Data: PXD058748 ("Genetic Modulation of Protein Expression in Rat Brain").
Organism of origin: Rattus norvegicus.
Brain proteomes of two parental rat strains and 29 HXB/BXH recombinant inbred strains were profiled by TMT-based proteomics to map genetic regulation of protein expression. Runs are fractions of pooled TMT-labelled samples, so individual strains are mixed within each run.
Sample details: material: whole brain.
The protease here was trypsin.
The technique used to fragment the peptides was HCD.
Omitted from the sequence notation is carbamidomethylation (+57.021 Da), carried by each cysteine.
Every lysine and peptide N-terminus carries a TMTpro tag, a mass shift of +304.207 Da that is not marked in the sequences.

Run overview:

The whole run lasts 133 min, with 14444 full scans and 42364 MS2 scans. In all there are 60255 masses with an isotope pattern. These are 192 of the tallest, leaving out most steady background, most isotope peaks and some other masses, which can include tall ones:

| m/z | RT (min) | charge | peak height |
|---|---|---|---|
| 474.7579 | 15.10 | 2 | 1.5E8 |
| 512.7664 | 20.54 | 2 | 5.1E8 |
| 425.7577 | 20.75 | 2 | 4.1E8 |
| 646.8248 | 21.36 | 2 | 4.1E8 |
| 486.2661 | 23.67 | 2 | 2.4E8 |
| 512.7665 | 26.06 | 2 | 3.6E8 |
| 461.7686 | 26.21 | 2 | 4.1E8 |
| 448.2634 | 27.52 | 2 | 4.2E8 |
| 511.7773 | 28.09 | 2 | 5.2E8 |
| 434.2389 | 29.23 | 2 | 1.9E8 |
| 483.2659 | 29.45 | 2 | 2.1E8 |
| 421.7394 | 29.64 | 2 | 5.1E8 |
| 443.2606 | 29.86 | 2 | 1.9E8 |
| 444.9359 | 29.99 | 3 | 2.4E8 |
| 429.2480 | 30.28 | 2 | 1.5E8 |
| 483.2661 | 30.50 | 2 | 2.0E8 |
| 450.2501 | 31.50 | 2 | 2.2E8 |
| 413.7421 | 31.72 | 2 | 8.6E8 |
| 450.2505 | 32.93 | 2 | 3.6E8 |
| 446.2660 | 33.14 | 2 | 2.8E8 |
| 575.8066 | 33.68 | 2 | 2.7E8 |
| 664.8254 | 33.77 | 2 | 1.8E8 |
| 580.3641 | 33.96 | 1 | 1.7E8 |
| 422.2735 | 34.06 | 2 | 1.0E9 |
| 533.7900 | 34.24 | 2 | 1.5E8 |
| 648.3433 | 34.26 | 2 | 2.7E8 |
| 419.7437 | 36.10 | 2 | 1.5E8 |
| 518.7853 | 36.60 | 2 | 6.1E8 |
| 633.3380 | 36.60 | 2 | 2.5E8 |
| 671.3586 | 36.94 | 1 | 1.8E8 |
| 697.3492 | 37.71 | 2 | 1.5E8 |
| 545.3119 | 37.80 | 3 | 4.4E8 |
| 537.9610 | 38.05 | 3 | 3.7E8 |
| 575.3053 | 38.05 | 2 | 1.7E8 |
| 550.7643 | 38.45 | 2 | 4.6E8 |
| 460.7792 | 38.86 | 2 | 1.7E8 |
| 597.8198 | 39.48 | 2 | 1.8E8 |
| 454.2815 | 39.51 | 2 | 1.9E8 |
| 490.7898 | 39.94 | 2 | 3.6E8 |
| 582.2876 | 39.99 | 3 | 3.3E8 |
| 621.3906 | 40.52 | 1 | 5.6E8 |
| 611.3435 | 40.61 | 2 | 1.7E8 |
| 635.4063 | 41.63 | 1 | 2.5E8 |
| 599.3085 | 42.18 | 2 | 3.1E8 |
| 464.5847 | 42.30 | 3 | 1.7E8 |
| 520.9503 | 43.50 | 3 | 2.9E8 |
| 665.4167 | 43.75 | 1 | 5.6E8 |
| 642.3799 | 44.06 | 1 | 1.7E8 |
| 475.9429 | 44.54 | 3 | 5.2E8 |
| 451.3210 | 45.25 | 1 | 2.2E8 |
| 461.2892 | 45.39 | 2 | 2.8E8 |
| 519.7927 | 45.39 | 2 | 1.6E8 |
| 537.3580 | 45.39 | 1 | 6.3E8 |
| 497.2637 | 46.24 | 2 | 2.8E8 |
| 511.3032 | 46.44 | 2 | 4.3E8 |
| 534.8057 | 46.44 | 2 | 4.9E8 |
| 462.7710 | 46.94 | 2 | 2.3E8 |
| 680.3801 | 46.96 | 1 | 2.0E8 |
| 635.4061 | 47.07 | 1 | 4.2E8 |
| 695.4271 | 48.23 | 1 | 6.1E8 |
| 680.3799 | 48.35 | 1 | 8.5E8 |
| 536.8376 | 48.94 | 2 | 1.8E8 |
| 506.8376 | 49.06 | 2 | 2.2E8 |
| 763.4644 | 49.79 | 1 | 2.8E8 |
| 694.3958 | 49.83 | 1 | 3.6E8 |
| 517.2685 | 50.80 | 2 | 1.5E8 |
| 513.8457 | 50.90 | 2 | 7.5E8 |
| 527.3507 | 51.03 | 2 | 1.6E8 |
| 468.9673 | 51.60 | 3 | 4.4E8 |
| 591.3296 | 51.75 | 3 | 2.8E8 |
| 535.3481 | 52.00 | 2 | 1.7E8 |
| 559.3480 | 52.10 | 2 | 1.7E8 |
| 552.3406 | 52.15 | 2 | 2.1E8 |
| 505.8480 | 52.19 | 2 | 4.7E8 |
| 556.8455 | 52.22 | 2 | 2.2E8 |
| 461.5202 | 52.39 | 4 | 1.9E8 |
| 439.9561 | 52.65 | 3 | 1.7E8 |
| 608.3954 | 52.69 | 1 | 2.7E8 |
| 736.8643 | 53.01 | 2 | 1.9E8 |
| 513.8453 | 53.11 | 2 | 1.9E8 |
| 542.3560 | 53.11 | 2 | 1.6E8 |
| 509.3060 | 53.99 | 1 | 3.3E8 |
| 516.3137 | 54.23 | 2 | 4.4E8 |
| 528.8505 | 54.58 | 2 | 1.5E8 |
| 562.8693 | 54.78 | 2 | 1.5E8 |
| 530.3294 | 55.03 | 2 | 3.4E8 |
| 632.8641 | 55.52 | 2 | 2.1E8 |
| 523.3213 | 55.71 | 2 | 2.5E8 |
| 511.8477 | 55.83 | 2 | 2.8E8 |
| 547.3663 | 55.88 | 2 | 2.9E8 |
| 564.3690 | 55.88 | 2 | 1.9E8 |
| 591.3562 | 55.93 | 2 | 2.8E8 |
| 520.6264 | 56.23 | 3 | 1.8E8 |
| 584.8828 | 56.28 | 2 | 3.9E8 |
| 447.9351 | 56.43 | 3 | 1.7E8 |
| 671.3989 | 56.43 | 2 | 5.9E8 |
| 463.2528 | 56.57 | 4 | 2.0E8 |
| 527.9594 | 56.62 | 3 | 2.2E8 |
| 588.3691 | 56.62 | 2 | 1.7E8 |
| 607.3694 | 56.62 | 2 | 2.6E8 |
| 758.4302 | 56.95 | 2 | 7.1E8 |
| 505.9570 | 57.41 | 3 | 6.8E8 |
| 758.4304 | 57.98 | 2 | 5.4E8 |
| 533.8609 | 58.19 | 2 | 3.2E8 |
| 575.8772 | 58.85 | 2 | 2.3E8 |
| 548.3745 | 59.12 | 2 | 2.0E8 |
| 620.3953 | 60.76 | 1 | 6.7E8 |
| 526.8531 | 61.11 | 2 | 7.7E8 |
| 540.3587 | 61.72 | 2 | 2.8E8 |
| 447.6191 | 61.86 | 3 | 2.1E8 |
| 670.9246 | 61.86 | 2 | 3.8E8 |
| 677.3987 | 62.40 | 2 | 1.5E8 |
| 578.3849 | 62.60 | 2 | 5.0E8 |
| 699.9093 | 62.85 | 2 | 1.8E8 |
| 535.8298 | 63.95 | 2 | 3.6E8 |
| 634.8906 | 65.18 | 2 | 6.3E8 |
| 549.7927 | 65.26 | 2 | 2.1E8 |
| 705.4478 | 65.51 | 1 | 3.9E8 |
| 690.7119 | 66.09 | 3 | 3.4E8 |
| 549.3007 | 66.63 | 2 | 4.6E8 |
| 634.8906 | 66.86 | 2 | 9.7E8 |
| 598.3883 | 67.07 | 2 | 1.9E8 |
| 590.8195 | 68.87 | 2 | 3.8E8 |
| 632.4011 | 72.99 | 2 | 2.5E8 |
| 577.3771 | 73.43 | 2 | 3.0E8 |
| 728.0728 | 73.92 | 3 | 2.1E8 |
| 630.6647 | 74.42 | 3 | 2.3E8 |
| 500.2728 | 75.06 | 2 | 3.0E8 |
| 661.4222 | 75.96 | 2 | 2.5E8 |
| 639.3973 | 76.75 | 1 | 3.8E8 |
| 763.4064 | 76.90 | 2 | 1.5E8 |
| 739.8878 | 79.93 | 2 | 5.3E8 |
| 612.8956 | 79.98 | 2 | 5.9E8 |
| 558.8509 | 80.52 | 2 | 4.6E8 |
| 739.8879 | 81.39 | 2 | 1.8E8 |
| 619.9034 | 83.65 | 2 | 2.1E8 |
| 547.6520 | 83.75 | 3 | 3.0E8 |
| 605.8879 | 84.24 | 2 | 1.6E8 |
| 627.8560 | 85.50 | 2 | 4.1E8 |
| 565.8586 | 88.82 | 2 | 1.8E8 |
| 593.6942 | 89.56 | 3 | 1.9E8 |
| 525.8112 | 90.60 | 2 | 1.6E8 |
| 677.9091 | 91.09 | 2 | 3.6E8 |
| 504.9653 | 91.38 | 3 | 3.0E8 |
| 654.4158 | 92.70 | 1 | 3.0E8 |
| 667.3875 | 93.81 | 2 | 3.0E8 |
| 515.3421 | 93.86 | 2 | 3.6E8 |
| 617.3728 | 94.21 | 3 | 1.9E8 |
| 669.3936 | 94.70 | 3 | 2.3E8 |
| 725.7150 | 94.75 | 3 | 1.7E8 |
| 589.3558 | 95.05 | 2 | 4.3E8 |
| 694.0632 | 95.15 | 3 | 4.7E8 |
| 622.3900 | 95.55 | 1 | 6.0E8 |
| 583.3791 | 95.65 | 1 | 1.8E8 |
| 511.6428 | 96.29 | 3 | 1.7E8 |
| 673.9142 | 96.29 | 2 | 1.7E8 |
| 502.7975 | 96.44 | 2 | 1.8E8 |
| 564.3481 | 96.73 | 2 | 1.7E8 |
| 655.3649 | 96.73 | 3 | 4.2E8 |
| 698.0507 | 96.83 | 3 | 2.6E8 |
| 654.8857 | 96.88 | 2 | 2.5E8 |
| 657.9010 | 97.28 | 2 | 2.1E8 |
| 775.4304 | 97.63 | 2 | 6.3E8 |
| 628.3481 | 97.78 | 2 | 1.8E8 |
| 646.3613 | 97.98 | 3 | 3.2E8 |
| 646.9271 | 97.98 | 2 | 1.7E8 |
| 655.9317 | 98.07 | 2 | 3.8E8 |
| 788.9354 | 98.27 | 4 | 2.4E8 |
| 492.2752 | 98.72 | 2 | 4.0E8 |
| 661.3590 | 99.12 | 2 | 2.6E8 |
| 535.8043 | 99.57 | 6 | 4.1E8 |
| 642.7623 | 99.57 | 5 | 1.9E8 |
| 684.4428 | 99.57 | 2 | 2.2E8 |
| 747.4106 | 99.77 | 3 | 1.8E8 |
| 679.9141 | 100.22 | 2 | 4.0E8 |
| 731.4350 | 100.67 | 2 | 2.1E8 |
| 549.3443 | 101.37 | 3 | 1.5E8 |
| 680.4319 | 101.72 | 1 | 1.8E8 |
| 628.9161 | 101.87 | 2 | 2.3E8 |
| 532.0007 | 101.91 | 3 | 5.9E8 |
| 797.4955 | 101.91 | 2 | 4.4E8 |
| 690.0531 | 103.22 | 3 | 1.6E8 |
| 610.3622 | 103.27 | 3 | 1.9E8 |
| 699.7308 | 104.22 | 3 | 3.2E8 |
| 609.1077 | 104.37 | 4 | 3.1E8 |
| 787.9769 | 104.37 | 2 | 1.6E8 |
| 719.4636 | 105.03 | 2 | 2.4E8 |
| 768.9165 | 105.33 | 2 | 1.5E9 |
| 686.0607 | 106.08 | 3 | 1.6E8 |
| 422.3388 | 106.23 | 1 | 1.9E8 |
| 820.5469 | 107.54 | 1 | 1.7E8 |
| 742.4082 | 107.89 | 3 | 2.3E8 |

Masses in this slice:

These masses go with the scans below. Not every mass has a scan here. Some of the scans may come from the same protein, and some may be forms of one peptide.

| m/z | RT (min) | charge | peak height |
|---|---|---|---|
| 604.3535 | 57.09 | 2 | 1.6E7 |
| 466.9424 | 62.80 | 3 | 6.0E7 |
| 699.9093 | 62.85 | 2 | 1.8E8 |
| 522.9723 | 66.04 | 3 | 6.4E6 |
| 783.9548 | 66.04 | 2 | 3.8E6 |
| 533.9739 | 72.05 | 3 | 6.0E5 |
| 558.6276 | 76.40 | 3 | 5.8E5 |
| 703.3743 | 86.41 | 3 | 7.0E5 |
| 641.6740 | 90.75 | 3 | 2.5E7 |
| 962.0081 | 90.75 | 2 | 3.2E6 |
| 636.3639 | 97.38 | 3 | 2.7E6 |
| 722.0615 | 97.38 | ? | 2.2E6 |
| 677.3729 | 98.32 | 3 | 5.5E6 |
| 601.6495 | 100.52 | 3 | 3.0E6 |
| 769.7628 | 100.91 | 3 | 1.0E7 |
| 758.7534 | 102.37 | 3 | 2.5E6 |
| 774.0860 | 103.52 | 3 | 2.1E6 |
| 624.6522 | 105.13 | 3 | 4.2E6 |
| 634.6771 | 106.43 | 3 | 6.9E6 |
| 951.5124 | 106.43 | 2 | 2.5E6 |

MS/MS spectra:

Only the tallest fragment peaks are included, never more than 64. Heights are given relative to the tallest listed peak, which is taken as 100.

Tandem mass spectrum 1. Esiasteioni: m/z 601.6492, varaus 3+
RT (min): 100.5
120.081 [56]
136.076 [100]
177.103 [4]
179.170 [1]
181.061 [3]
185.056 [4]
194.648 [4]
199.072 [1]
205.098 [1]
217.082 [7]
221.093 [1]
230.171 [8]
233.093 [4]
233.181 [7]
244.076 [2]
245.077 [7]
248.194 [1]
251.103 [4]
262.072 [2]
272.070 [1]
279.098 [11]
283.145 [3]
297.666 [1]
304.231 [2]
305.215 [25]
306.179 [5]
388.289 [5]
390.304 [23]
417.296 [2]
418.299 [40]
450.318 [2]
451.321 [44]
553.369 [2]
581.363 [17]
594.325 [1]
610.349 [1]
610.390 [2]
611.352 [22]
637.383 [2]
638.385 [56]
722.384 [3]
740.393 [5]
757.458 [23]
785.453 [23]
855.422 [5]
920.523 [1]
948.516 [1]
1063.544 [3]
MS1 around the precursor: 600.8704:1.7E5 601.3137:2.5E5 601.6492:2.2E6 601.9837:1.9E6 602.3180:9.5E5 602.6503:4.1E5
Interpretation: IYGFYDECK
Probability: 0.99
Protein: Serine/threonine-protein phosphatase PP1-beta catalytic subunit (Ppp1cb, P62142) (or a close relative)
What each peak is:
120.081 [56] <imm(F)>
136.076 [100] <imm(Y)>
177.103 [4] <GF-CO internal>
179.170 [1] <?>
181.061 [3] <?>
185.056 [4] <?>
194.648 [4] <?>
199.072 [1] <?>
205.098 [1] <GF internal>
217.082 [7] <DE-CO internal>
221.093 [1] <YG internal>
230.171 [8] <?>
233.093 [4] <?>
233.181 [7] <?>
244.076 [2] <?>
245.077 [7] <DE internal>
248.194 [1] <?>
251.103 [4] <YD-CO internal>
262.072 [2] <?>
272.070 [1] <?>
279.098 [11] <YD internal>
283.145 [3] <?>
297.666 [1] <y(2)-NH3++>
304.231 [2] <?>
305.215 [25] <whole tag>
306.179 [5] <y(2)++>
388.289 [5] <?>
390.304 [23] <a(1)>
417.296 [2] <?>
418.299 [40] <b(1)>
450.318 [2] <?>
451.321 [44] <y(1)>
553.369 [2] <a(2)>
581.363 [17] <b(2)>
594.325 [1] <y(2)-NH3>
610.349 [1] <?>
610.390 [2] <a(3)>
611.352 [22] <y(2)>
637.383 [2] <?>
638.385 [56] <b(3)>
722.384 [3] <y(3)-H2O>
740.393 [5] <y(3)>
757.458 [23] <a(4)>
785.453 [23] <b(4)>
855.422 [5] <y(4)>
920.523 [1] <a(5)>
948.516 [1] <b(5)>
1063.544 [3] <b(6)>

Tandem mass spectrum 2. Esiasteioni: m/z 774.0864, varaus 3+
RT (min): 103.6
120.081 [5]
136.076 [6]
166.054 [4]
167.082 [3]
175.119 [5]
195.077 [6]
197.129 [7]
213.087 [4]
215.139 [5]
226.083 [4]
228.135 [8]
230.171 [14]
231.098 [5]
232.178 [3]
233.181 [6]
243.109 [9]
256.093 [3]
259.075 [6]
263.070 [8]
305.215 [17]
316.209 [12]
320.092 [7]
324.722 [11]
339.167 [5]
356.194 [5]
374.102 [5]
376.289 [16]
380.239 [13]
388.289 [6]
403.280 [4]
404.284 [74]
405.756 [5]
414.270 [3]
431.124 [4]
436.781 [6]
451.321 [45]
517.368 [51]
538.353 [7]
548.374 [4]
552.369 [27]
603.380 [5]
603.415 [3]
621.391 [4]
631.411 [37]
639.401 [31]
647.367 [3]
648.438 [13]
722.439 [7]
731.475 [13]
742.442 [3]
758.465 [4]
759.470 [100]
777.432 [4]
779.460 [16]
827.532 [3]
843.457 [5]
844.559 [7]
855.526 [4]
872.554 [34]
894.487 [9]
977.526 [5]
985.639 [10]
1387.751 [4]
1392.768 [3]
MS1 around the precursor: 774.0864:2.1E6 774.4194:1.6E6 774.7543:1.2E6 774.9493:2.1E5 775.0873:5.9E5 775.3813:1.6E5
Interpretation: VINQILTEM[Oxidation]DGM[Oxidation]STK
Probability: 0.99
Protein: Transitional endoplasmic reticulum ATPase (Vcp, P46462)
What each peak is:
120.081 [5] <?>
136.076 [6] <?>
166.054 [4] <?>
167.082 [3] <?>
175.119 [5] <?>
195.077 [6] <?>
197.129 [7] <LT-H2O internal>
213.087 [4] <TE-H2O internal>
215.139 [5] <LT internal>
226.083 [4] <?>
228.135 [8] <IN internal>
230.171 [14] <?>
231.098 [5] <TE internal>
232.178 [3] <?>
233.181 [6] <?>
243.109 [9] <NQ internal>
256.093 [3] <?>
259.075 [6] <?>
263.070 [8] <M[Oxidation]D internal>
305.215 [17] <whole tag>
316.209 [12] <?>
320.092 [7] <M[Oxidation]DG internal>
324.722 [11] <?>
339.167 [5] <?>
356.194 [5] <INQ internal>
374.102 [5] <?>
376.289 [16] <a(1)>
380.239 [13] <?>
388.289 [6] <?>
403.280 [4] <?>
404.284 [74] <b(1)>
405.756 [5] <?>
414.270 [3] <?>
431.124 [4] <?>
436.781 [6] <?>
451.321 [45] <y(1)>
517.368 [51] <b(2)>
538.353 [7] <?>
548.374 [4] <?>
552.369 [27] <y(2)>
603.380 [5] <?>
603.415 [3] <a(3)>
621.391 [4] <y(3)-H2O>
631.411 [37] <b(3)>
639.401 [31] <y(3)>
647.367 [3] <?>
648.438 [13] <?>
722.439 [7] <y(4)-CH4SO>
731.475 [13] <a(4)>
742.442 [3] <b(4)-NH3>
758.465 [4] <?>
759.470 [100] <b(4)>
777.432 [4] <?>
779.460 [16] <y(5)-CH4SO>
827.532 [3] <?>
843.457 [5] <y(5)>
844.559 [7] <a(5)>
855.526 [4] <b(5)-NH3>
872.554 [34] <b(5)>
894.487 [9] <y(6)-CH4SO>
977.526 [5] <?>
985.639 [10] <b(6)>
1387.751 [4] <?>
1392.768 [3] <?>

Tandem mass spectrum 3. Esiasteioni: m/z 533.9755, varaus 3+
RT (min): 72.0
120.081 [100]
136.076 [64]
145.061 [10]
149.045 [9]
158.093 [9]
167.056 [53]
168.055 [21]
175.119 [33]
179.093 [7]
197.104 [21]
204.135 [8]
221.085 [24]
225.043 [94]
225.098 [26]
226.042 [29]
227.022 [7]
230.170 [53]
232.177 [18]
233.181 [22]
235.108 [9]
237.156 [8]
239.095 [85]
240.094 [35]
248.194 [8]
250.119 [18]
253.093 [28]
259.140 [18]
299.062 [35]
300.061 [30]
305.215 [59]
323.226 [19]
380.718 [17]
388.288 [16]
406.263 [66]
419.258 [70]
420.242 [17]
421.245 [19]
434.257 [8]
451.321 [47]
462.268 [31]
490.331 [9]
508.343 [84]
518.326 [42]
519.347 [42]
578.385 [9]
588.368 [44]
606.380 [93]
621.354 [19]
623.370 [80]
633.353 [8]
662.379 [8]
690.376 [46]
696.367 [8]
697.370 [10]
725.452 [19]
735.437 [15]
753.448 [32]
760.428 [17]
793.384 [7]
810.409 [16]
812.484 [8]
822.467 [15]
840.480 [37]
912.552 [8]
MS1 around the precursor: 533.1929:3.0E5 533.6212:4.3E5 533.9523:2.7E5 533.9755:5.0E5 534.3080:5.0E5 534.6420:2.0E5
Interpretation: TLSFSHDGK
Probability: 0.90
Protein: THO complex subunit 3 (Thoc3, A0ABZ3NNN9)
What each peak is:
120.081 [100] <imm(F)>
136.076 [64] <?>
145.061 [10] <?>
149.045 [9] <?>
158.093 [9] <?>
167.056 [53] <?>
168.055 [21] <?>
175.119 [33] <?>
179.093 [7] <?>
197.104 [21] <?>
204.135 [8] <?>
221.085 [24] <?>
225.043 [94] <?>
225.098 [26] <?>
226.042 [29] <?>
227.022 [7] <?>
230.170 [53] <?>
232.177 [18] <?>
233.181 [22] <?>
235.108 [9] <?>
237.156 [8] <?>
239.095 [85] <?>
240.094 [35] <?>
248.194 [8] <?>
250.119 [18] <?>
253.093 [28] <?>
259.140 [18] <?>
299.062 [35] <?>
300.061 [30] <?>
305.215 [59] <whole tag>
323.226 [19] <?>
380.718 [17] <y(4)++>
388.288 [16] <?>
406.263 [66] <b(1)>
419.258 [70] <?>
420.242 [17] <?>
421.245 [19] <?>
434.257 [8] <?>
451.321 [47] <y(1)>
462.268 [31] <?>
490.331 [9] <y(2)-H2O>
508.343 [84] <y(2)>
518.326 [42] <?>
519.347 [42] <b(2)>
578.385 [9] <a(3)>
588.368 [44] <b(3)-H2O>
606.380 [93] <b(3)>
621.354 [19] <?>
623.370 [80] <y(3)>
633.353 [8] <?>
662.379 [8] <?>
690.376 [46] <?>
696.367 [8] <?>
697.370 [10] <?>
725.452 [19] <a(4)>
735.437 [15] <b(4)-H2O>
753.448 [32] <b(4)>
760.428 [17] <y(4)>
793.384 [7] <?>
810.409 [16] <?>
812.484 [8] <a(5)>
822.467 [15] <b(5)-H2O>
840.480 [37] <b(5)>
912.552 [8] <?>

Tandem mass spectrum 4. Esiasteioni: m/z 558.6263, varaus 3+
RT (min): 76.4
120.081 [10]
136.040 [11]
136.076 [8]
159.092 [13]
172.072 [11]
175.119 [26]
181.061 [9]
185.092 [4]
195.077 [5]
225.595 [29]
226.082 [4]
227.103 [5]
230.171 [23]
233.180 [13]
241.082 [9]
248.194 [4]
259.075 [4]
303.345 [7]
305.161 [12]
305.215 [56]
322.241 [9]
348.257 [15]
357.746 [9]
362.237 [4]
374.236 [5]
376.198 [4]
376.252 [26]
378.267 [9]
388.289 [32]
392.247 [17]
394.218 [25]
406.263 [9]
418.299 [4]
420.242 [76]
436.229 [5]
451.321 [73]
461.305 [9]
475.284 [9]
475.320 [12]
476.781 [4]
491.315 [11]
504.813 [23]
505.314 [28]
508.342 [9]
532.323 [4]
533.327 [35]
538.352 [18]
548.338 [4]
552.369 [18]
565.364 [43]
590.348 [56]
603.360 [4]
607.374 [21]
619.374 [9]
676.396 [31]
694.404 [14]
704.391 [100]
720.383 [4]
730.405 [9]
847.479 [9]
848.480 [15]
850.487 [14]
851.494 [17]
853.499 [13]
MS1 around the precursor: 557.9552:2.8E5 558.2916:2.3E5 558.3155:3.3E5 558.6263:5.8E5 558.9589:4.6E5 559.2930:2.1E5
Interpretation: DLGNM[Oxidation]EENK
Probability: 0.99
Protein: CD166 antigen (Alcam, O35112)
What each peak is:
120.081 [10] <?>
136.040 [11] <?>
136.076 [8] <?>
159.092 [13] <?>
172.072 [11] <?>
175.119 [26] <?>
181.061 [9] <?>
185.092 [4] <?>
195.077 [5] <?>
225.595 [29] <?>
226.082 [4] <?>
227.103 [5] <?>
230.171 [23] <?>
233.180 [13] <?>
241.082 [9] <?>
248.194 [4] <?>
259.075 [4] <?>
303.345 [7] <?>
305.161 [12] <?>
305.215 [56] <whole tag>
322.241 [9] <?>
348.257 [15] <?>
357.746 [9] <?>
362.237 [4] <?>
374.236 [5] <?>
376.198 [4] <?>
376.252 [26] <?>
378.267 [9] <?>
388.289 [32] <?>
392.247 [17] <a(1)>
394.218 [25] <?>
406.263 [9] <?>
418.299 [4] <?>
420.242 [76] <b(1)>
436.229 [5] <?>
451.321 [73] <y(1)>
461.305 [9] <?>
475.284 [9] <?>
475.320 [12] <?>
476.781 [4] <?>
491.315 [11] <?>
504.813 [23] <?>
505.314 [28] <?>
508.342 [9] <?>
532.323 [4] <?>
533.327 [35] <b(2)>
538.352 [18] <?>
548.338 [4] <y(2)-NH3>
552.369 [18] <?>
565.364 [43] <y(2)>
590.348 [56] <b(3)>
603.360 [4] <?>
607.374 [21] <?>
619.374 [9] <?>
676.396 [31] <y(3)-H2O>
694.404 [14] <y(3)>
704.391 [100] <b(4)>
720.383 [4] <?>
730.405 [9] <?>
847.479 [9] <?>
848.480 [15] <?>
850.487 [14] <?>
851.494 [17] <?>
853.499 [13] <?>

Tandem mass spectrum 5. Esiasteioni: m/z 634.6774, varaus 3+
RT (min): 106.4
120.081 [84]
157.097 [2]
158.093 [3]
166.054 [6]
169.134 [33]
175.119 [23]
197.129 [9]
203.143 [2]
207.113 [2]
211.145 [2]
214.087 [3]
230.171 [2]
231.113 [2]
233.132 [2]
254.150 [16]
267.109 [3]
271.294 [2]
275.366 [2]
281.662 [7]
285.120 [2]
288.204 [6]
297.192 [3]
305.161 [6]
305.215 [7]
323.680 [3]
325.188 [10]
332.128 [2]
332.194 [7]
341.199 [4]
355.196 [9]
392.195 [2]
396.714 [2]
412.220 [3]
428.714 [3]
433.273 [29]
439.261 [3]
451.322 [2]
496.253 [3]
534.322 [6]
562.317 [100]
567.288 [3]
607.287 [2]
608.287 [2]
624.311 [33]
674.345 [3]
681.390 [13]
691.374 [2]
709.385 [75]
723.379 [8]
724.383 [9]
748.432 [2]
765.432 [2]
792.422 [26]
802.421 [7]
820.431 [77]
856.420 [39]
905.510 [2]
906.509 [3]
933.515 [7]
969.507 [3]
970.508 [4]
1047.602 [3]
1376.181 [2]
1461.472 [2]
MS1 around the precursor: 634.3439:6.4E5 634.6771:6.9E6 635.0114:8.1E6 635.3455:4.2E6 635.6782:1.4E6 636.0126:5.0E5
Interpretation: QEFM[Oxidation]ILPVGASSFR
Probability: 0.99
Protein: Alpha-enolase (Eno1, P04764)
What each peak is:
120.081 [84] <imm(F)>
157.097 [2] <VG internal>
158.093 [3] <y(1)-NH3>
166.054 [6] <?>
169.134 [33] <PV-CO internal>
175.119 [23] <y(1)>
197.129 [9] <PV internal>
203.143 [2] <?>
207.113 [2] <?>
211.145 [2] <LP internal>
214.087 [3] <?>
230.171 [2] <?>
231.113 [2] <?>
233.132 [2] <?>
254.150 [16] <PVG internal>
267.109 [3] <?>
271.294 [2] <?>
275.366 [2] <?>
281.662 [7] <?>
285.120 [2] <?>
288.204 [6] <?>
297.192 [3] <?>
305.161 [6] <y(2)-NH3>
305.215 [7] <whole tag>
323.680 [3] <?>
325.188 [10] <PVGA internal>
332.128 [2] <?>
332.194 [7] <?>
341.199 [4] <?>
355.196 [9] <?>
392.195 [2] <y(3)-NH3>
396.714 [2] <?>
412.220 [3] <PVGAS internal>
428.714 [3] <?>
433.273 [29] <b(1)>
439.261 [3] <?>
451.322 [2] <?>
496.253 [3] <y(4)>
534.322 [6] <a(2)>
562.317 [100] <b(2)>
567.288 [3] <y(5)>
607.287 [2] <y(6)-NH3>
608.287 [2] <?>
624.311 [33] <y(6)>
674.345 [3] <?>
681.390 [13] <a(3)>
691.374 [2] <b(3)-H2O>
709.385 [75] <b(3)>
723.379 [8] <y(7)>
724.383 [9] <?>
748.432 [2] <?>
765.432 [2] <?>
792.422 [26] <b(4)-CH4SO>
802.421 [7] <y(8)-H2O>
820.431 [77] <y(8)>
856.420 [39] <b(4)>
905.510 [2] <b(5)-CH4SO>
906.509 [3] <?>
933.515 [7] <y(9)>
969.507 [3] <b(5)>
970.508 [4] <?>
1047.602 [3] <?>
1376.181 [2] <?>
1461.472 [2] <?>

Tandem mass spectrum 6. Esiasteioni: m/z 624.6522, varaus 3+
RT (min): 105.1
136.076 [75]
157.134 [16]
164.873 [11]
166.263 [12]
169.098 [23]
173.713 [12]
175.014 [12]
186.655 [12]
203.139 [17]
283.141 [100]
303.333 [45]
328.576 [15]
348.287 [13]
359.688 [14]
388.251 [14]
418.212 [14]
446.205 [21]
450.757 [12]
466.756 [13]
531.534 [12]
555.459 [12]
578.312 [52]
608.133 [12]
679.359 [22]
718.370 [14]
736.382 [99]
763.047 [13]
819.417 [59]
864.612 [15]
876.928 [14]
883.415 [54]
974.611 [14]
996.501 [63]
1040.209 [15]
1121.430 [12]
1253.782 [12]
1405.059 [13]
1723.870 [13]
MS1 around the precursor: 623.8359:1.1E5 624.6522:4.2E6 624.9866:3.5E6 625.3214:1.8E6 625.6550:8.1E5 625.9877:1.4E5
Interpretation: TGDTGM[Oxidation]LPANYVEAI
Probability: 0.90
Protein: LIM and SH3 domain protein 1 (Lasp1, Q99MZ8)
What each peak is:
136.076 [75] <imm(Y)>
157.134 [16] <?>
164.873 [11] <?>
166.263 [12] <?>
169.098 [23] <PA internal>
173.713 [12] <?>
175.014 [12] <?>
186.655 [12] <?>
203.139 [17] <y(2)>
283.141 [100] <PAN internal>
303.333 [45] <?>
328.576 [15] <?>
348.287 [13] <?>
359.688 [14] <?>
388.251 [14] <?>
418.212 [14] <?>
446.205 [21] <PANY internal>
450.757 [12] <?>
466.756 [13] <?>
531.534 [12] <?>
555.459 [12] <?>
578.312 [52] <b(3)>
608.133 [12] <?>
679.359 [22] <b(4)>
718.370 [14] <b(5)-H2O>
736.382 [99] <b(5)>
763.047 [13] <?>
819.417 [59] <b(6)-CH4SO>
864.612 [15] <?>
876.928 [14] <?>
883.415 [54] <b(6)>
974.611 [14] <?>
996.501 [63] <b(7)>
1040.209 [15] <?>
1121.430 [12] <?>
1253.782 [12] <?>
1405.059 [13] <?>
1723.870 [13] <?>

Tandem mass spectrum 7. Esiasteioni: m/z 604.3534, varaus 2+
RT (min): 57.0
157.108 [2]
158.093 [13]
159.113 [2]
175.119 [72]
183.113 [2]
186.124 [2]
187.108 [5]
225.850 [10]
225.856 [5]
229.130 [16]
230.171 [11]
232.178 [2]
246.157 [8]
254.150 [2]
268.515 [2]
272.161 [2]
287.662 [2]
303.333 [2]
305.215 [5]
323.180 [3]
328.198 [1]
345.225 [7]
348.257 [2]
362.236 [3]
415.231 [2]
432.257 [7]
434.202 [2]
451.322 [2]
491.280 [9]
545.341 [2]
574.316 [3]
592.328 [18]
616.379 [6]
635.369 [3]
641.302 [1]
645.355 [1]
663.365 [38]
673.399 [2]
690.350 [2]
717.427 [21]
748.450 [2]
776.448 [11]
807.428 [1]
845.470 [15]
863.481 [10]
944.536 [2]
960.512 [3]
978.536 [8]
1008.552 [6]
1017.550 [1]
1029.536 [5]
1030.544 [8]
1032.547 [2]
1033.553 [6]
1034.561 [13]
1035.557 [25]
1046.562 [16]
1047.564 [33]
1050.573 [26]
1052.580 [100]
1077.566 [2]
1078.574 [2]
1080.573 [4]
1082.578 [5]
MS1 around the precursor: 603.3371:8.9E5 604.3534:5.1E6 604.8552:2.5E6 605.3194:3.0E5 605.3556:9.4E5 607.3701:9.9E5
Interpretation: GETALSVAR
Probability: 0.99
Protein: Oxaloacetate tautomerase Fahd2a, mitochondrial (Fahd2a, B2RYW9)
What each peak is:
157.108 [2] <y(1)-H2O>
158.093 [13] <y(1)-NH3>
159.113 [2] <SV-CO internal>
175.119 [72] <y(1)>
183.113 [2] <?>
186.124 [2] <?>
187.108 [5] <SV internal>
225.850 [10] <?>
225.856 [5] <?>
229.130 [16] <y(2)-NH3>
230.171 [11] <?>
232.178 [2] <?>
246.157 [8] <y(2)>
254.150 [2] <ALS-H2O internal>
268.515 [2] <?>
272.161 [2] <ALS internal>
287.662 [2] <?>
303.333 [2] <?>
305.215 [5] <whole tag>
323.180 [3] <?>
328.198 [1] <y(3)-NH3>
345.225 [7] <y(3)>
348.257 [2] <?>
362.236 [3] <b(1)>
415.231 [2] <y(4)-NH3>
432.257 [7] <y(4)>
434.202 [2] <?>
451.322 [2] <?>
491.280 [9] <b(2)>
545.341 [2] <y(5)>
574.316 [3] <b(3)-H2O>
592.328 [18] <b(3)>
616.379 [6] <y(6)>
635.369 [3] <a(4)>
641.302 [1] <?>
645.355 [1] <b(4)-H2O>
663.365 [38] <b(4)>
673.399 [2] <?>
690.350 [2] <?>
717.427 [21] <y(7)>
748.450 [2] <a(5)>
776.448 [11] <b(5)>
807.428 [1] <?>
845.470 [15] <b(6)-H2O>
863.481 [10] <b(6)>
944.536 [2] <b(7)-H2O>
960.512 [3] <?>
978.536 [8] <?>
1008.552 [6] <?>
1017.550 [1] <?>
1029.536 [5] <?>
1030.544 [8] <?>
1032.547 [2] <?>
1033.553 [6] <?>
1034.561 [13] <?>
1035.557 [25] <?>
1046.562 [16] <?>
1047.564 [33] <?>
1050.573 [26] <?>
1052.580 [100] <?>
1077.566 [2] <?>
1078.574 [2] <?>
1080.573 [4] <?>
1082.578 [5] <?>

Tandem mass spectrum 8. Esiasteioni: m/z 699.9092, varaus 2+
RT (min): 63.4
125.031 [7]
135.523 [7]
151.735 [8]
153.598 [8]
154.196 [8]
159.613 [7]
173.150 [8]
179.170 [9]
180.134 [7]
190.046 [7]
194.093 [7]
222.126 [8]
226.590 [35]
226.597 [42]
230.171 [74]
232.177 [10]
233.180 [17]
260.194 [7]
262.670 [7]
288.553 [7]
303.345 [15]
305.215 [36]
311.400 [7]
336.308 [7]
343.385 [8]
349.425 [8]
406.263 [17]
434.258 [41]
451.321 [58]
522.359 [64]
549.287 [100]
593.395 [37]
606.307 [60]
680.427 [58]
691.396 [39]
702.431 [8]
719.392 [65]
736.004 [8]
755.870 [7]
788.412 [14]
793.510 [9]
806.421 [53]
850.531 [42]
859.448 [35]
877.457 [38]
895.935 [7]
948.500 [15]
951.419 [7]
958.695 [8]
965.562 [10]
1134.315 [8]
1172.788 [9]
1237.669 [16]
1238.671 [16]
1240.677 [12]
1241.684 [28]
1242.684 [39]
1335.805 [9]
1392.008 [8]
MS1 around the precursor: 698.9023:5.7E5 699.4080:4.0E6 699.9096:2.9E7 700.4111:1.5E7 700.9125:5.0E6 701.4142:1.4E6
Interpretation: EDGISAAK
Probability: 0.99
Protein: Guanine nucleotide-binding protein G(o) subunit alpha (Gnao1, P59215)
What each peak is:
125.031 [7] <?>
135.523 [7] <?>
151.735 [8] <?>
153.598 [8] <?>
154.196 [8] <?>
159.613 [7] <?>
173.150 [8] <?>
179.170 [9] <?>
180.134 [7] <?>
190.046 [7] <?>
194.093 [7] <?>
222.126 [8] <?>
226.590 [35] <?>
226.597 [42] <?>
230.171 [74] <?>
232.177 [10] <?>
233.180 [17] <?>
260.194 [7] <?>
262.670 [7] <?>
288.553 [7] <?>
303.345 [15] <?>
305.215 [36] <whole tag>
311.400 [7] <?>
336.308 [7] <?>
343.385 [8] <?>
349.425 [8] <?>
406.263 [17] <a(1)>
434.258 [41] <b(1)>
451.321 [58] <y(1)>
522.359 [64] <y(2)>
549.287 [100] <b(2)>
593.395 [37] <y(3)>
606.307 [60] <b(3)>
680.427 [58] <y(4)>
691.396 [39] <precursor-NH3++>
702.431 [8] <?>
719.392 [65] <b(4)>
736.004 [8] <?>
755.870 [7] <?>
788.412 [14] <b(5)-H2O>
793.510 [9] <y(5)>
806.421 [53] <b(5)>
850.531 [42] <y(6)>
859.448 [35] <b(6)-H2O>
877.457 [38] <b(6)>
895.935 [7] <?>
948.500 [15] <b(7)>
951.419 [7] <?>
958.695 [8] <?>
965.562 [10] <y(7)>
1134.315 [8] <?>
1172.788 [9] <?>
1237.669 [16] <?>
1238.671 [16] <?>
1240.677 [12] <?>
1241.684 [28] <?>
1242.684 [39] <?>
1335.805 [9] <?>
1392.008 [8] <?>

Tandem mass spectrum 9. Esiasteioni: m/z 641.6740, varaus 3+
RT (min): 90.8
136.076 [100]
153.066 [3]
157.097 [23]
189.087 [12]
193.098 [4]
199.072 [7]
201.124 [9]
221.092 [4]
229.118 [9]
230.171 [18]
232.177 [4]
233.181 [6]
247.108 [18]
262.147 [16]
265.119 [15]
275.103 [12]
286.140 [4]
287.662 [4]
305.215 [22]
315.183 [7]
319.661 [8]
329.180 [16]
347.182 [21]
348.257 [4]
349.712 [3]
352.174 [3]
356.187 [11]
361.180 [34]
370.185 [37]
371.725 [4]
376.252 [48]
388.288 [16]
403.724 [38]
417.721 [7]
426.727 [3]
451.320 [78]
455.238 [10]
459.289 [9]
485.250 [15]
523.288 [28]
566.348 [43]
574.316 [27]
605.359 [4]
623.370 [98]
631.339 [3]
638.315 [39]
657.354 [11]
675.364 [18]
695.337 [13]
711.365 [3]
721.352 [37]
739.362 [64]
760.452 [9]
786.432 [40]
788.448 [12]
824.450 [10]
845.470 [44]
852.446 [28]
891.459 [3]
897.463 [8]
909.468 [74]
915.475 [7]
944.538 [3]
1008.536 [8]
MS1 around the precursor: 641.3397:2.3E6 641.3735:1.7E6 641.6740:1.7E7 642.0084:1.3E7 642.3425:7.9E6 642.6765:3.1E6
Interpretation: AM[Oxidation]DTLGVEYGDK
Probability: 0.99
Protein: Guanine nucleotide-binding protein G(o) subunit alpha (Gnao1, P59215)
What each peak is:
136.076 [100] <imm(Y)>
153.066 [3] <?>
157.097 [23] <GV internal>
189.087 [12] <?>
193.098 [4] <YG-CO internal>
199.072 [7] <?>
201.124 [9] <VE-CO internal>
221.092 [4] <YG internal>
229.118 [9] <VE internal>
230.171 [18] <?>
232.177 [4] <?>
233.181 [6] <?>
247.108 [18] <?>
262.147 [16] <?>
265.119 [15] <?>
275.103 [12] <?>
286.140 [4] <GVE internal>
287.662 [4] <?>
305.215 [22] <whole tag>
315.183 [7] <?>
319.661 [8] <?>
329.180 [16] <?>
347.182 [21] <?>
348.257 [4] <a(1)>
349.712 [3] <?>
352.174 [3] <?>
356.187 [11] <?>
361.180 [34] <?>
370.185 [37] <?>
371.725 [4] <?>
376.252 [48] <b(1)>
388.288 [16] <?>
403.724 [38] <?>
417.721 [7] <?>
426.727 [3] <?>
451.320 [78] <y(1)>
455.238 [10] <?>
459.289 [9] <b(2)-CH4SO>
485.250 [15] <?>
523.288 [28] <b(2)>
566.348 [43] <y(2)>
574.316 [27] <b(3)-CH4SO>
605.359 [4] <y(3)-H2O>
623.370 [98] <y(3)>
631.339 [3] <?>
638.315 [39] <b(3)>
657.354 [11] <?>
675.364 [18] <b(4)-CH4SO>
695.337 [13] <?>
711.365 [3] <a(4)>
721.352 [37] <b(4)-H2O>
739.362 [64] <b(4)>
760.452 [9] <?>
786.432 [40] <y(4)>
788.448 [12] <b(5)-CH4SO>
824.450 [10] <a(5)>
845.470 [44] <b(6)-CH4SO>
852.446 [28] <b(5)>
891.459 [3] <b(6)-H2O>
897.463 [8] <y(5)-H2O>
909.468 [74] <b(6)>
915.475 [7] <y(5)>
944.538 [3] <b(7)-CH4SO>
1008.536 [8] <b(7)>

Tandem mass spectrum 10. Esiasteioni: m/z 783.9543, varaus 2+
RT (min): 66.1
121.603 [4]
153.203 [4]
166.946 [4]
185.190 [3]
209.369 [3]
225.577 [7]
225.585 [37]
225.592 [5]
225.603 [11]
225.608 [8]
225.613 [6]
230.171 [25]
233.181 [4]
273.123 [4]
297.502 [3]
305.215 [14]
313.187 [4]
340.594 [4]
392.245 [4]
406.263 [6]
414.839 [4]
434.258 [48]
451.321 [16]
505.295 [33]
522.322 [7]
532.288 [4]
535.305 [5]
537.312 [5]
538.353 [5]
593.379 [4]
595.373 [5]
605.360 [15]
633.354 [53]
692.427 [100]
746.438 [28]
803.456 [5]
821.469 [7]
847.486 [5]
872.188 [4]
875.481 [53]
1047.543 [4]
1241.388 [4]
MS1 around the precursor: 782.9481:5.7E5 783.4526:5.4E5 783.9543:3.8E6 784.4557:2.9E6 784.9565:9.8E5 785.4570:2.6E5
Interpretation: EAQLEPGSK
Probability: 0.99
Protein: THUMP domain containing 1 (AABR07005588.1, A0ABK0LET2)
What each peak is:
121.603 [4] <?>
153.203 [4] <?>
166.946 [4] <?>
185.190 [3] <?>
209.369 [3] <?>
225.577 [7] <?>
225.585 [37] <?>
225.592 [5] <?>
225.603 [11] <?>
225.608 [8] <?>
225.613 [6] <?>
230.171 [25] <?>
233.181 [4] <?>
273.123 [4] <?>
297.502 [3] <?>
305.215 [14] <whole tag>
313.187 [4] <AQL internal>
340.594 [4] <?>
392.245 [4] <?>
406.263 [6] <a(1)>
414.839 [4] <?>
434.258 [48] <b(1)>
451.321 [16] <y(1)>
505.295 [33] <b(2)>
522.322 [7] <?>
532.288 [4] <?>
535.305 [5] <?>
537.312 [5] <?>
538.353 [5] <y(2)>
593.379 [4] <?>
595.373 [5] <y(3)>
605.360 [15] <a(3)>
633.354 [53] <b(3)>
692.427 [100] <y(4)>
746.438 [28] <b(4)>
803.456 [5] <y(5)-H2O>
821.469 [7] <y(5)>
847.486 [5] <a(5)>
872.188 [4] <?>
875.481 [53] <b(5)>
1047.543 [4] <?>
1241.388 [4] <?>

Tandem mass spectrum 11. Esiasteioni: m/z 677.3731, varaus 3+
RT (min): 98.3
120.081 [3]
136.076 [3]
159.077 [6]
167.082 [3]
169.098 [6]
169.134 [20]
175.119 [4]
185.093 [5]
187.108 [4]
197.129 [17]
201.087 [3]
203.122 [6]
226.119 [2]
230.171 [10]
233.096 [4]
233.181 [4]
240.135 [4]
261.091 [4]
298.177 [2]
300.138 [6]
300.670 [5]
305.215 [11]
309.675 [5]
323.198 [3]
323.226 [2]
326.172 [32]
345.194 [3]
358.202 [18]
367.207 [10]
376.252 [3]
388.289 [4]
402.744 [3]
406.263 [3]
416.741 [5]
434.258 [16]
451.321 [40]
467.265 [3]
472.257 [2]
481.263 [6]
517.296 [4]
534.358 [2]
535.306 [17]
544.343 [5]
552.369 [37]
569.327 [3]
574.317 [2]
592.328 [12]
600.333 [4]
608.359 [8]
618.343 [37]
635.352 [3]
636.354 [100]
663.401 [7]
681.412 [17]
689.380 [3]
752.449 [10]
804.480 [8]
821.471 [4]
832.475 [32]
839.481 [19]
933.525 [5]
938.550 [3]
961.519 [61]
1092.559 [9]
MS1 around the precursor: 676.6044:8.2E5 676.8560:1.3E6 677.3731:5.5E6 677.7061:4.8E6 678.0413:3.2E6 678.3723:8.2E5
Interpretation: ETTPVEMVSAETK
Probability: 0.99
Protein: Centrosomal protein 170B (Cep170b, D4A1G8)
What each peak is:
120.081 [3] <?>
136.076 [3] <?>
159.077 [6] <SA internal>
167.082 [3] <?>
169.098 [6] <VS-H2O internal>
169.134 [20] <PV-CO internal>
175.119 [4] <?>
185.093 [5] <?>
187.108 [4] <VS internal>
197.129 [17] <PV internal>
201.087 [3] <AE internal>
203.122 [6] <?>
226.119 [2] <?>
230.171 [10] <?>
233.096 [4] <EM-CO internal>
233.181 [4] <?>
240.135 [4] <?>
261.091 [4] <EM internal>
298.177 [2] <TPV internal>
300.138 [6] <?>
300.670 [5] <?>
305.215 [11] <whole tag>
309.675 [5] <?>
323.198 [3] <?>
323.226 [2] <?>
326.172 [32] <PVE internal>
345.194 [3] <?>
358.202 [18] <?>
367.207 [10] <?>
376.252 [3] <?>
388.289 [4] <?>
402.744 [3] <?>
406.263 [3] <a(1)>
416.741 [5] <?>
434.258 [16] <b(1)>
451.321 [40] <y(1)>
467.265 [3] <?>
472.257 [2] <?>
481.263 [6] <?>
517.296 [4] <b(2)-H2O>
534.358 [2] <y(2)-H2O>
535.306 [17] <b(2)>
544.343 [5] <?>
552.369 [37] <y(2)>
569.327 [3] <?>
574.317 [2] <?>
592.328 [12] <?>
600.333 [4] <?>
608.359 [8] <a(3)>
618.343 [37] <b(3)-H2O>
635.352 [3] <?>
636.354 [100] <b(3)>
663.401 [7] <y(3)-H2O>
681.412 [17] <y(3)>
689.380 [3] <?>
752.449 [10] <y(4)>
804.480 [8] <a(5)>
821.471 [4] <y(5)-H2O>
832.475 [32] <b(5)>
839.481 [19] <y(5)>
933.525 [5] <a(6)>
938.550 [3] <y(6)>
961.519 [61] <b(6)>
1092.559 [9] <b(7)>

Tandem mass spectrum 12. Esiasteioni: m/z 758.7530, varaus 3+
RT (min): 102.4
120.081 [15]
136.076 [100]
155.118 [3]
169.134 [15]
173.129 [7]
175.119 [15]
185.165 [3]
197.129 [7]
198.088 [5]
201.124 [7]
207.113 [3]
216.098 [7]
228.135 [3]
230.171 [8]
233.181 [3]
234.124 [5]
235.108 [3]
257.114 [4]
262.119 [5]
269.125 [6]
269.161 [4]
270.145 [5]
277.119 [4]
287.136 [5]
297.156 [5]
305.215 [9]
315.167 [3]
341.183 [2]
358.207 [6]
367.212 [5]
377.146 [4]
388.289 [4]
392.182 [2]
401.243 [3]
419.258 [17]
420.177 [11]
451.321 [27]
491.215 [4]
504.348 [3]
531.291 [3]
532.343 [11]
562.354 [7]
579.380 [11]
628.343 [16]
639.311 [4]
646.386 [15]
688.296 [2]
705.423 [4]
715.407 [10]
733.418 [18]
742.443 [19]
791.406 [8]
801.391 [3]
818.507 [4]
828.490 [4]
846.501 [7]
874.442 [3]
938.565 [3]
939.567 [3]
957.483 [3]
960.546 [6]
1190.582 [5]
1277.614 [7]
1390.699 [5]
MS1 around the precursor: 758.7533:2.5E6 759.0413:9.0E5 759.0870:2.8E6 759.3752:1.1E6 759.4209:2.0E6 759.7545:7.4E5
Interpretation: NINSINFDNPVYQK
Probability: 0.99
Protein: Low-density lipoprotein receptor (Ldlr, P35952)
What each peak is:
120.081 [15] <imm(F)>
136.076 [100] <imm(Y)>
155.118 [3] <?>
169.134 [15] <PV-CO internal>
173.129 [7] <SI-CO internal>
175.119 [15] <?>
185.165 [3] <?>
197.129 [7] <PV internal>
198.088 [5] <?>
201.124 [7] <SI internal>
207.113 [3] <?>
216.098 [7] <?>
228.135 [3] <IN internal>
230.171 [8] <?>
233.181 [3] <?>
234.124 [5] <NF-CO internal>
235.108 [3] <?>
257.114 [4] <?>
262.119 [5] <NF internal>
269.125 [6] <?>
269.161 [4] <?>
270.145 [5] <?>
277.119 [4] <?>
287.136 [5] <?>
297.156 [5] <INS-H2O internal>
305.215 [9] <whole tag>
315.167 [3] <INS internal>
341.183 [2] <?>
358.207 [6] <?>
367.212 [5] <?>
377.146 [4] <NFD internal>
388.289 [4] <?>
392.182 [2] <?>
401.243 [3] <?>
419.258 [17] <b(1)>
420.177 [11] <?>
451.321 [27] <y(1)>
491.215 [4] <?>
504.348 [3] <a(2)>
531.291 [3] <?>
532.343 [11] <b(2)>
562.354 [7] <y(2)-NH3>
579.380 [11] <y(2)>
628.343 [16] <?>
639.311 [4] <?>
646.386 [15] <b(3)>
688.296 [2] <?>
705.423 [4] <a(4)>
715.407 [10] <b(4)-H2O>
733.418 [18] <b(4)>
742.443 [19] <y(3)>
791.406 [8] <?>
801.391 [3] <?>
818.507 [4] <a(5)>
828.490 [4] <b(5)-H2O>
846.501 [7] <b(5)>
874.442 [3] <?>
938.565 [3] <y(5)>
939.567 [3] <y(5) M+1>
957.483 [3] <?>
960.546 [6] <b(6)>
1190.582 [5] <?>
1277.614 [7] <?>
1390.699 [5] <?>

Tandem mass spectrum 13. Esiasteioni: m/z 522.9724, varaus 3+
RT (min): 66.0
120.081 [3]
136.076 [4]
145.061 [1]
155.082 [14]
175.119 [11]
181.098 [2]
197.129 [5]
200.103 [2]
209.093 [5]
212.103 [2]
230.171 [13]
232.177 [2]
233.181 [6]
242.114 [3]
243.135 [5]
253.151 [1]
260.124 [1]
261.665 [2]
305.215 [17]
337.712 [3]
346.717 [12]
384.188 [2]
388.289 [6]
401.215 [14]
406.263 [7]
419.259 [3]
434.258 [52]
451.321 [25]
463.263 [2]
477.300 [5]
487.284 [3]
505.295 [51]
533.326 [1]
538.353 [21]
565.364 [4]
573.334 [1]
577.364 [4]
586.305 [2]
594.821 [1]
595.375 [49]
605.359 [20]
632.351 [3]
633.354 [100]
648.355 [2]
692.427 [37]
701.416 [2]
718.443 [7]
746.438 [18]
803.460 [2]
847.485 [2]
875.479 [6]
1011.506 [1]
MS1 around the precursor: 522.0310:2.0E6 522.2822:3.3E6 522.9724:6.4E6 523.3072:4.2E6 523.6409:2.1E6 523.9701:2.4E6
Same neutral mass as scan 10, in a different charge state and at about the same time. The peaks in common include that scan's b(2), b(3), b(4), b(5), y(1), y(2), y(3) and y(4).
Interpretation: EAQLEPGSK
Probability: 0.99
Protein: THUMP domain containing 1 (AABR07005588.1, A0ABK0LET2)
What each peak is:
120.081 [3] <?>
136.076 [4] <?>
145.061 [1] <GS internal>
155.082 [14] <PG internal>
175.119 [11] <?>
181.098 [2] <?>
197.129 [5] <?>
200.103 [2] <AQ internal>
209.093 [5] <?>
212.103 [2] <?>
230.171 [13] <?>
232.177 [2] <?>
233.181 [6] <?>
242.114 [3] <PGS internal>
243.135 [5] <LE internal>
253.151 [1] <?>
260.124 [1] <?>
261.665 [2] <?>
305.215 [17] <whole tag>
337.712 [3] <y(4)-H2O++>
346.717 [12] <y(4)++>
384.188 [2] <?>
388.289 [6] <?>
401.215 [14] <?>
406.263 [7] <a(1)>
419.259 [3] <?>
434.258 [52] <b(1)>
451.321 [25] <y(1)>
463.263 [2] <?>
477.300 [5] <a(2)>
487.284 [3] <b(2)-H2O>
505.295 [51] <b(2)>
533.326 [1] <?>
538.353 [21] <y(2)>
565.364 [4] <?>
573.334 [1] <?>
577.364 [4] <y(3)-H2O>
586.305 [2] <?>
594.821 [1] <?>
595.375 [49] <y(3)>
605.359 [20] <a(3)>
632.351 [3] <?>
633.354 [100] <b(3)>
648.355 [2] <?>
692.427 [37] <y(4)>
701.416 [2] <?>
718.443 [7] <a(4)>
746.438 [18] <b(4)>
803.460 [2] <y(5)-H2O>
847.485 [2] <a(5)>
875.479 [6] <b(5)>
1011.506 [1] <?>

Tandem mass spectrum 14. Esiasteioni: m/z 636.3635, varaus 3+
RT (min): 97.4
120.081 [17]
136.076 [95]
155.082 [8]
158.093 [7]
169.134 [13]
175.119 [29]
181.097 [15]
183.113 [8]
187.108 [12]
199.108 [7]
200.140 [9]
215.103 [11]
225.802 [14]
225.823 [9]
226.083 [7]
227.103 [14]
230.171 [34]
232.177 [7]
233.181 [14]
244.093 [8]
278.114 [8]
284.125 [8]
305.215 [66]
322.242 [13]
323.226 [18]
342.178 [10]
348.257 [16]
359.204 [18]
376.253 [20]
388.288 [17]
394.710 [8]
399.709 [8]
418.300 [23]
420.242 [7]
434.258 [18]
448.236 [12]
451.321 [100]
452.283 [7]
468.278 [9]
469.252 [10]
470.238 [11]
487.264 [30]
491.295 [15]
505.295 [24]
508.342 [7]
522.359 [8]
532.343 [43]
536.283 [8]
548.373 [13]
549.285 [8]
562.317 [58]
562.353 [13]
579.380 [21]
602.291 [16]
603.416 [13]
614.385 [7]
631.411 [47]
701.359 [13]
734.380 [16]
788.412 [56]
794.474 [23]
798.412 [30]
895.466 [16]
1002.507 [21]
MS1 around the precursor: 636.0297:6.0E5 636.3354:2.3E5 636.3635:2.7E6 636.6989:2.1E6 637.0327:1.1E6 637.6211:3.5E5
Interpretation: AEGPEVDVNLQK
Probability: 0.99
Protein: AHNAK nucleoprotein (Ahnak, A0ABK0LFP9)
What each peak is:
120.081 [17] <?>
136.076 [95] <?>
155.082 [8] <?>
158.093 [7] <?>
169.134 [13] <?>
175.119 [29] <?>
181.097 [15] <?>
183.113 [8] <?>
187.108 [12] <?>
199.108 [7] <?>
200.140 [9] <?>
215.103 [11] <?>
225.802 [14] <?>
225.823 [9] <?>
226.083 [7] <?>
227.103 [14] <?>
230.171 [34] <?>
232.177 [7] <?>
233.181 [14] <?>
244.093 [8] <?>
278.114 [8] <?>
284.125 [8] <EGP internal>
305.215 [66] <whole tag>
322.242 [13] <?>
323.226 [18] <?>
342.178 [10] <?>
348.257 [16] <a(1)>
359.204 [18] <?>
376.253 [20] <b(1)>
388.288 [17] <?>
394.710 [8] <?>
399.709 [8] <?>
418.300 [23] <?>
420.242 [7] <?>
434.258 [18] <?>
448.236 [12] <?>
451.321 [100] <y(1)>
452.283 [7] <?>
468.278 [9] <?>
469.252 [10] <?>
470.238 [11] <?>
487.264 [30] <?>
491.295 [15] <?>
505.295 [24] <b(2)>
508.342 [7] <?>
522.359 [8] <?>
532.343 [43] <?>
536.283 [8] <?>
548.373 [13] <?>
549.285 [8] <?>
562.317 [58] <b(3)>
562.353 [13] <y(2)-NH3>
579.380 [21] <y(2)>
602.291 [16] <?>
603.416 [13] <?>
614.385 [7] <?>
631.411 [47] <?>
701.359 [13] <?>
734.380 [16] <?>
788.412 [56] <b(5)>
794.474 [23] <?>
798.412 [30] <?>
895.466 [16] <?>
1002.507 [21] <b(7)>

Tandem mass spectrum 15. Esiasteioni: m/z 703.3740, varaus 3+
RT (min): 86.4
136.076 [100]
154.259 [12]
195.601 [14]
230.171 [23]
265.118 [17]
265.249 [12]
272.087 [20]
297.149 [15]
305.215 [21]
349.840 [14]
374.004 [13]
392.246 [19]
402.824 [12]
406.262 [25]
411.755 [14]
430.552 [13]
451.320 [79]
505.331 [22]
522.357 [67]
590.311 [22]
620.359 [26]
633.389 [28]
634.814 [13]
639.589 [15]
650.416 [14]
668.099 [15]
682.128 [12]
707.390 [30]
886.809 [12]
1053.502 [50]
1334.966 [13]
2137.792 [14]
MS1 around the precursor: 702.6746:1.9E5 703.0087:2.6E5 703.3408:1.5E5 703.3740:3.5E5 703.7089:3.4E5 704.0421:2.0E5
Interpretation: SIDSSDSGIYEQAK
Probability: 0.99
Protein: T-box brain transcription factor 1 (Tbr1, D4A6N8)
What each peak is:
136.076 [100] <imm(Y)>
154.259 [12] <?>
195.601 [14] <?>
230.171 [23] <?>
265.118 [17] <?>
265.249 [12] <?>
272.087 [20] <?>
297.149 [15] <?>
305.215 [21] <whole tag>
349.840 [14] <?>
374.004 [13] <?>
392.246 [19] <b(1)>
402.824 [12] <?>
406.262 [25] <?>
411.755 [14] <?>
430.552 [13] <?>
451.320 [79] <y(1)>
505.331 [22] <b(2)>
522.357 [67] <y(2)>
590.311 [22] <?>
620.359 [26] <b(3)>
633.389 [28] <y(3)-NH3>
634.814 [13] <?>
639.589 [15] <?>
650.416 [14] <y(3)>
668.099 [15] <?>
682.128 [12] <?>
707.390 [30] <b(4)>
886.809 [12] <?>
1053.502 [50] <b(8)>
1334.966 [13] <?>
2137.792 [14] <?>

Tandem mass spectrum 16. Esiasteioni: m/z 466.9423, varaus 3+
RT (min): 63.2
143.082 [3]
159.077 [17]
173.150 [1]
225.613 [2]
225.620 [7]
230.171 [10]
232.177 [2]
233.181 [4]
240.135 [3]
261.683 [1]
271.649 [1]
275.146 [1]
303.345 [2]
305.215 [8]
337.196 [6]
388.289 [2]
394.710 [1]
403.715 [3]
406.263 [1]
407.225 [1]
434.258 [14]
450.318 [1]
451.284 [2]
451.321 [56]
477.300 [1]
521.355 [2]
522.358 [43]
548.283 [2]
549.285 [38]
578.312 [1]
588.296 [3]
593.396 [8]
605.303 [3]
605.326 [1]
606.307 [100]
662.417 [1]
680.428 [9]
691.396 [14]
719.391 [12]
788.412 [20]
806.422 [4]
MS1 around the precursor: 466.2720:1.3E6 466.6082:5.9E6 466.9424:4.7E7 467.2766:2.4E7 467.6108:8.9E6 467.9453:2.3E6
The same neutral mass as scan 8, in a different charge state and at about the same time. Recurring here: that scan's b(2), b(3), b(4), b(5), y(1), y(2), y(3) and y(4).
Interpretation: EDGISAAK
Probability: 0.99
Protein: Guanine nucleotide-binding protein G(o) subunit alpha (Gnao1, P59215)
What each peak is:
143.082 [3] <AA internal>
159.077 [17] <SA internal>
173.150 [1] <?>
225.613 [2] <?>
225.620 [7] <?>
230.171 [10] <?>
232.177 [2] <?>
233.181 [4] <?>
240.135 [3] <?>
261.683 [1] <y(2)++>
271.649 [1] <?>
275.146 [1] <?>
303.345 [2] <?>
305.215 [8] <whole tag>
337.196 [6] <?>
388.289 [2] <?>
394.710 [1] <?>
403.715 [3] <?>
406.263 [1] <a(1)>
407.225 [1] <?>
434.258 [14] <b(1)>
450.318 [1] <?>
451.284 [2] <?>
451.321 [56] <y(1)>
477.300 [1] <?>
521.355 [2] <?>
522.358 [43] <y(2)>
548.283 [2] <?>
549.285 [38] <b(2)>
578.312 [1] <a(3)>
588.296 [3] <b(3)-H2O>
593.396 [8] <y(3)>
605.303 [3] <?>
605.326 [1] <?>
606.307 [100] <b(3)>
662.417 [1] <y(4)-H2O>
680.428 [9] <y(4)>
691.396 [14] <a(4)>
719.391 [12] <b(4)>
788.412 [20] <b(5)-H2O>
806.422 [4] <b(5)>

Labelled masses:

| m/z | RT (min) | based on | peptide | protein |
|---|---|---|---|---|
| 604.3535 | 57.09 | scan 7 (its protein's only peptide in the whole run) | GETALSVAR | Fahd2a (rests on one peptide) |
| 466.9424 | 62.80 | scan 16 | EDGISAAK | Gnao1 |
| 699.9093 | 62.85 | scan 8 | EDGISAAK | Gnao1 |
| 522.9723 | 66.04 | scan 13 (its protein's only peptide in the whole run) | EAQLEPGSK | THUMP domain containing 1 (A0ABK0LET2) (rests on one peptide) |
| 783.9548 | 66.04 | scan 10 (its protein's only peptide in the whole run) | EAQLEPGSK | THUMP domain containing 1 (A0ABK0LET2) (rests on one peptide) |
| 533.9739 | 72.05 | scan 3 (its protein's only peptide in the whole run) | TLSFSHDGK | Thoc3 (rests on one peptide) |
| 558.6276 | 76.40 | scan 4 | DLGNM[Oxidation]EENK | Alcam |
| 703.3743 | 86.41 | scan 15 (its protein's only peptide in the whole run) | SIDSSDSGIYEQAK | Tbr1 (rests on one peptide) |
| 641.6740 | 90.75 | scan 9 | AM[Oxidation]DTLGVEYGDK | Gnao1 |
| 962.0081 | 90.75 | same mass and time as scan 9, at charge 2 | AM[Oxidation]DTLGVEYGDK | Gnao1 |
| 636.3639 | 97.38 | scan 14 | AEGPEVDVNLQK | Ahnak |
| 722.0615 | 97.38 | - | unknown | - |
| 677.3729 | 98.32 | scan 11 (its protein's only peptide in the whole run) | ETTPVEMVSAETK | Cep170b (rests on one peptide) |
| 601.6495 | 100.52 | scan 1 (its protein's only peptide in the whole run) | IYGFYDECK | Ppp1cb (or a close relative) (rests on one peptide) |
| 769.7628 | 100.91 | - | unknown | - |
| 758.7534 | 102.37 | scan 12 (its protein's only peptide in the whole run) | NINSINFDNPVYQK | Ldlr (rests on one peptide) |
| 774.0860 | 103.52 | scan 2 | VINQILTEM[Oxidation]DGM[Oxidation]STK | Vcp |
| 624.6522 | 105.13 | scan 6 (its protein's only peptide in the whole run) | TGDTGM[Oxidation]LPANYVEAI | Lasp1 (rests on one peptide) |
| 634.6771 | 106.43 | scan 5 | QEFM[Oxidation]ILPVGASSFR | Eno1 |
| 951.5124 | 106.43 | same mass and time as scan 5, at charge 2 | QEFM[Oxidation]ILPVGASSFR | Eno1 |

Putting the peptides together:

- Scans 8, 9 and 16: 2 peptides of Guanine nucleotide-binding protein G(o) subunit alpha (Gnao1, P59215). These scans cover residues 25-32 and 87-98 of its 354 residues.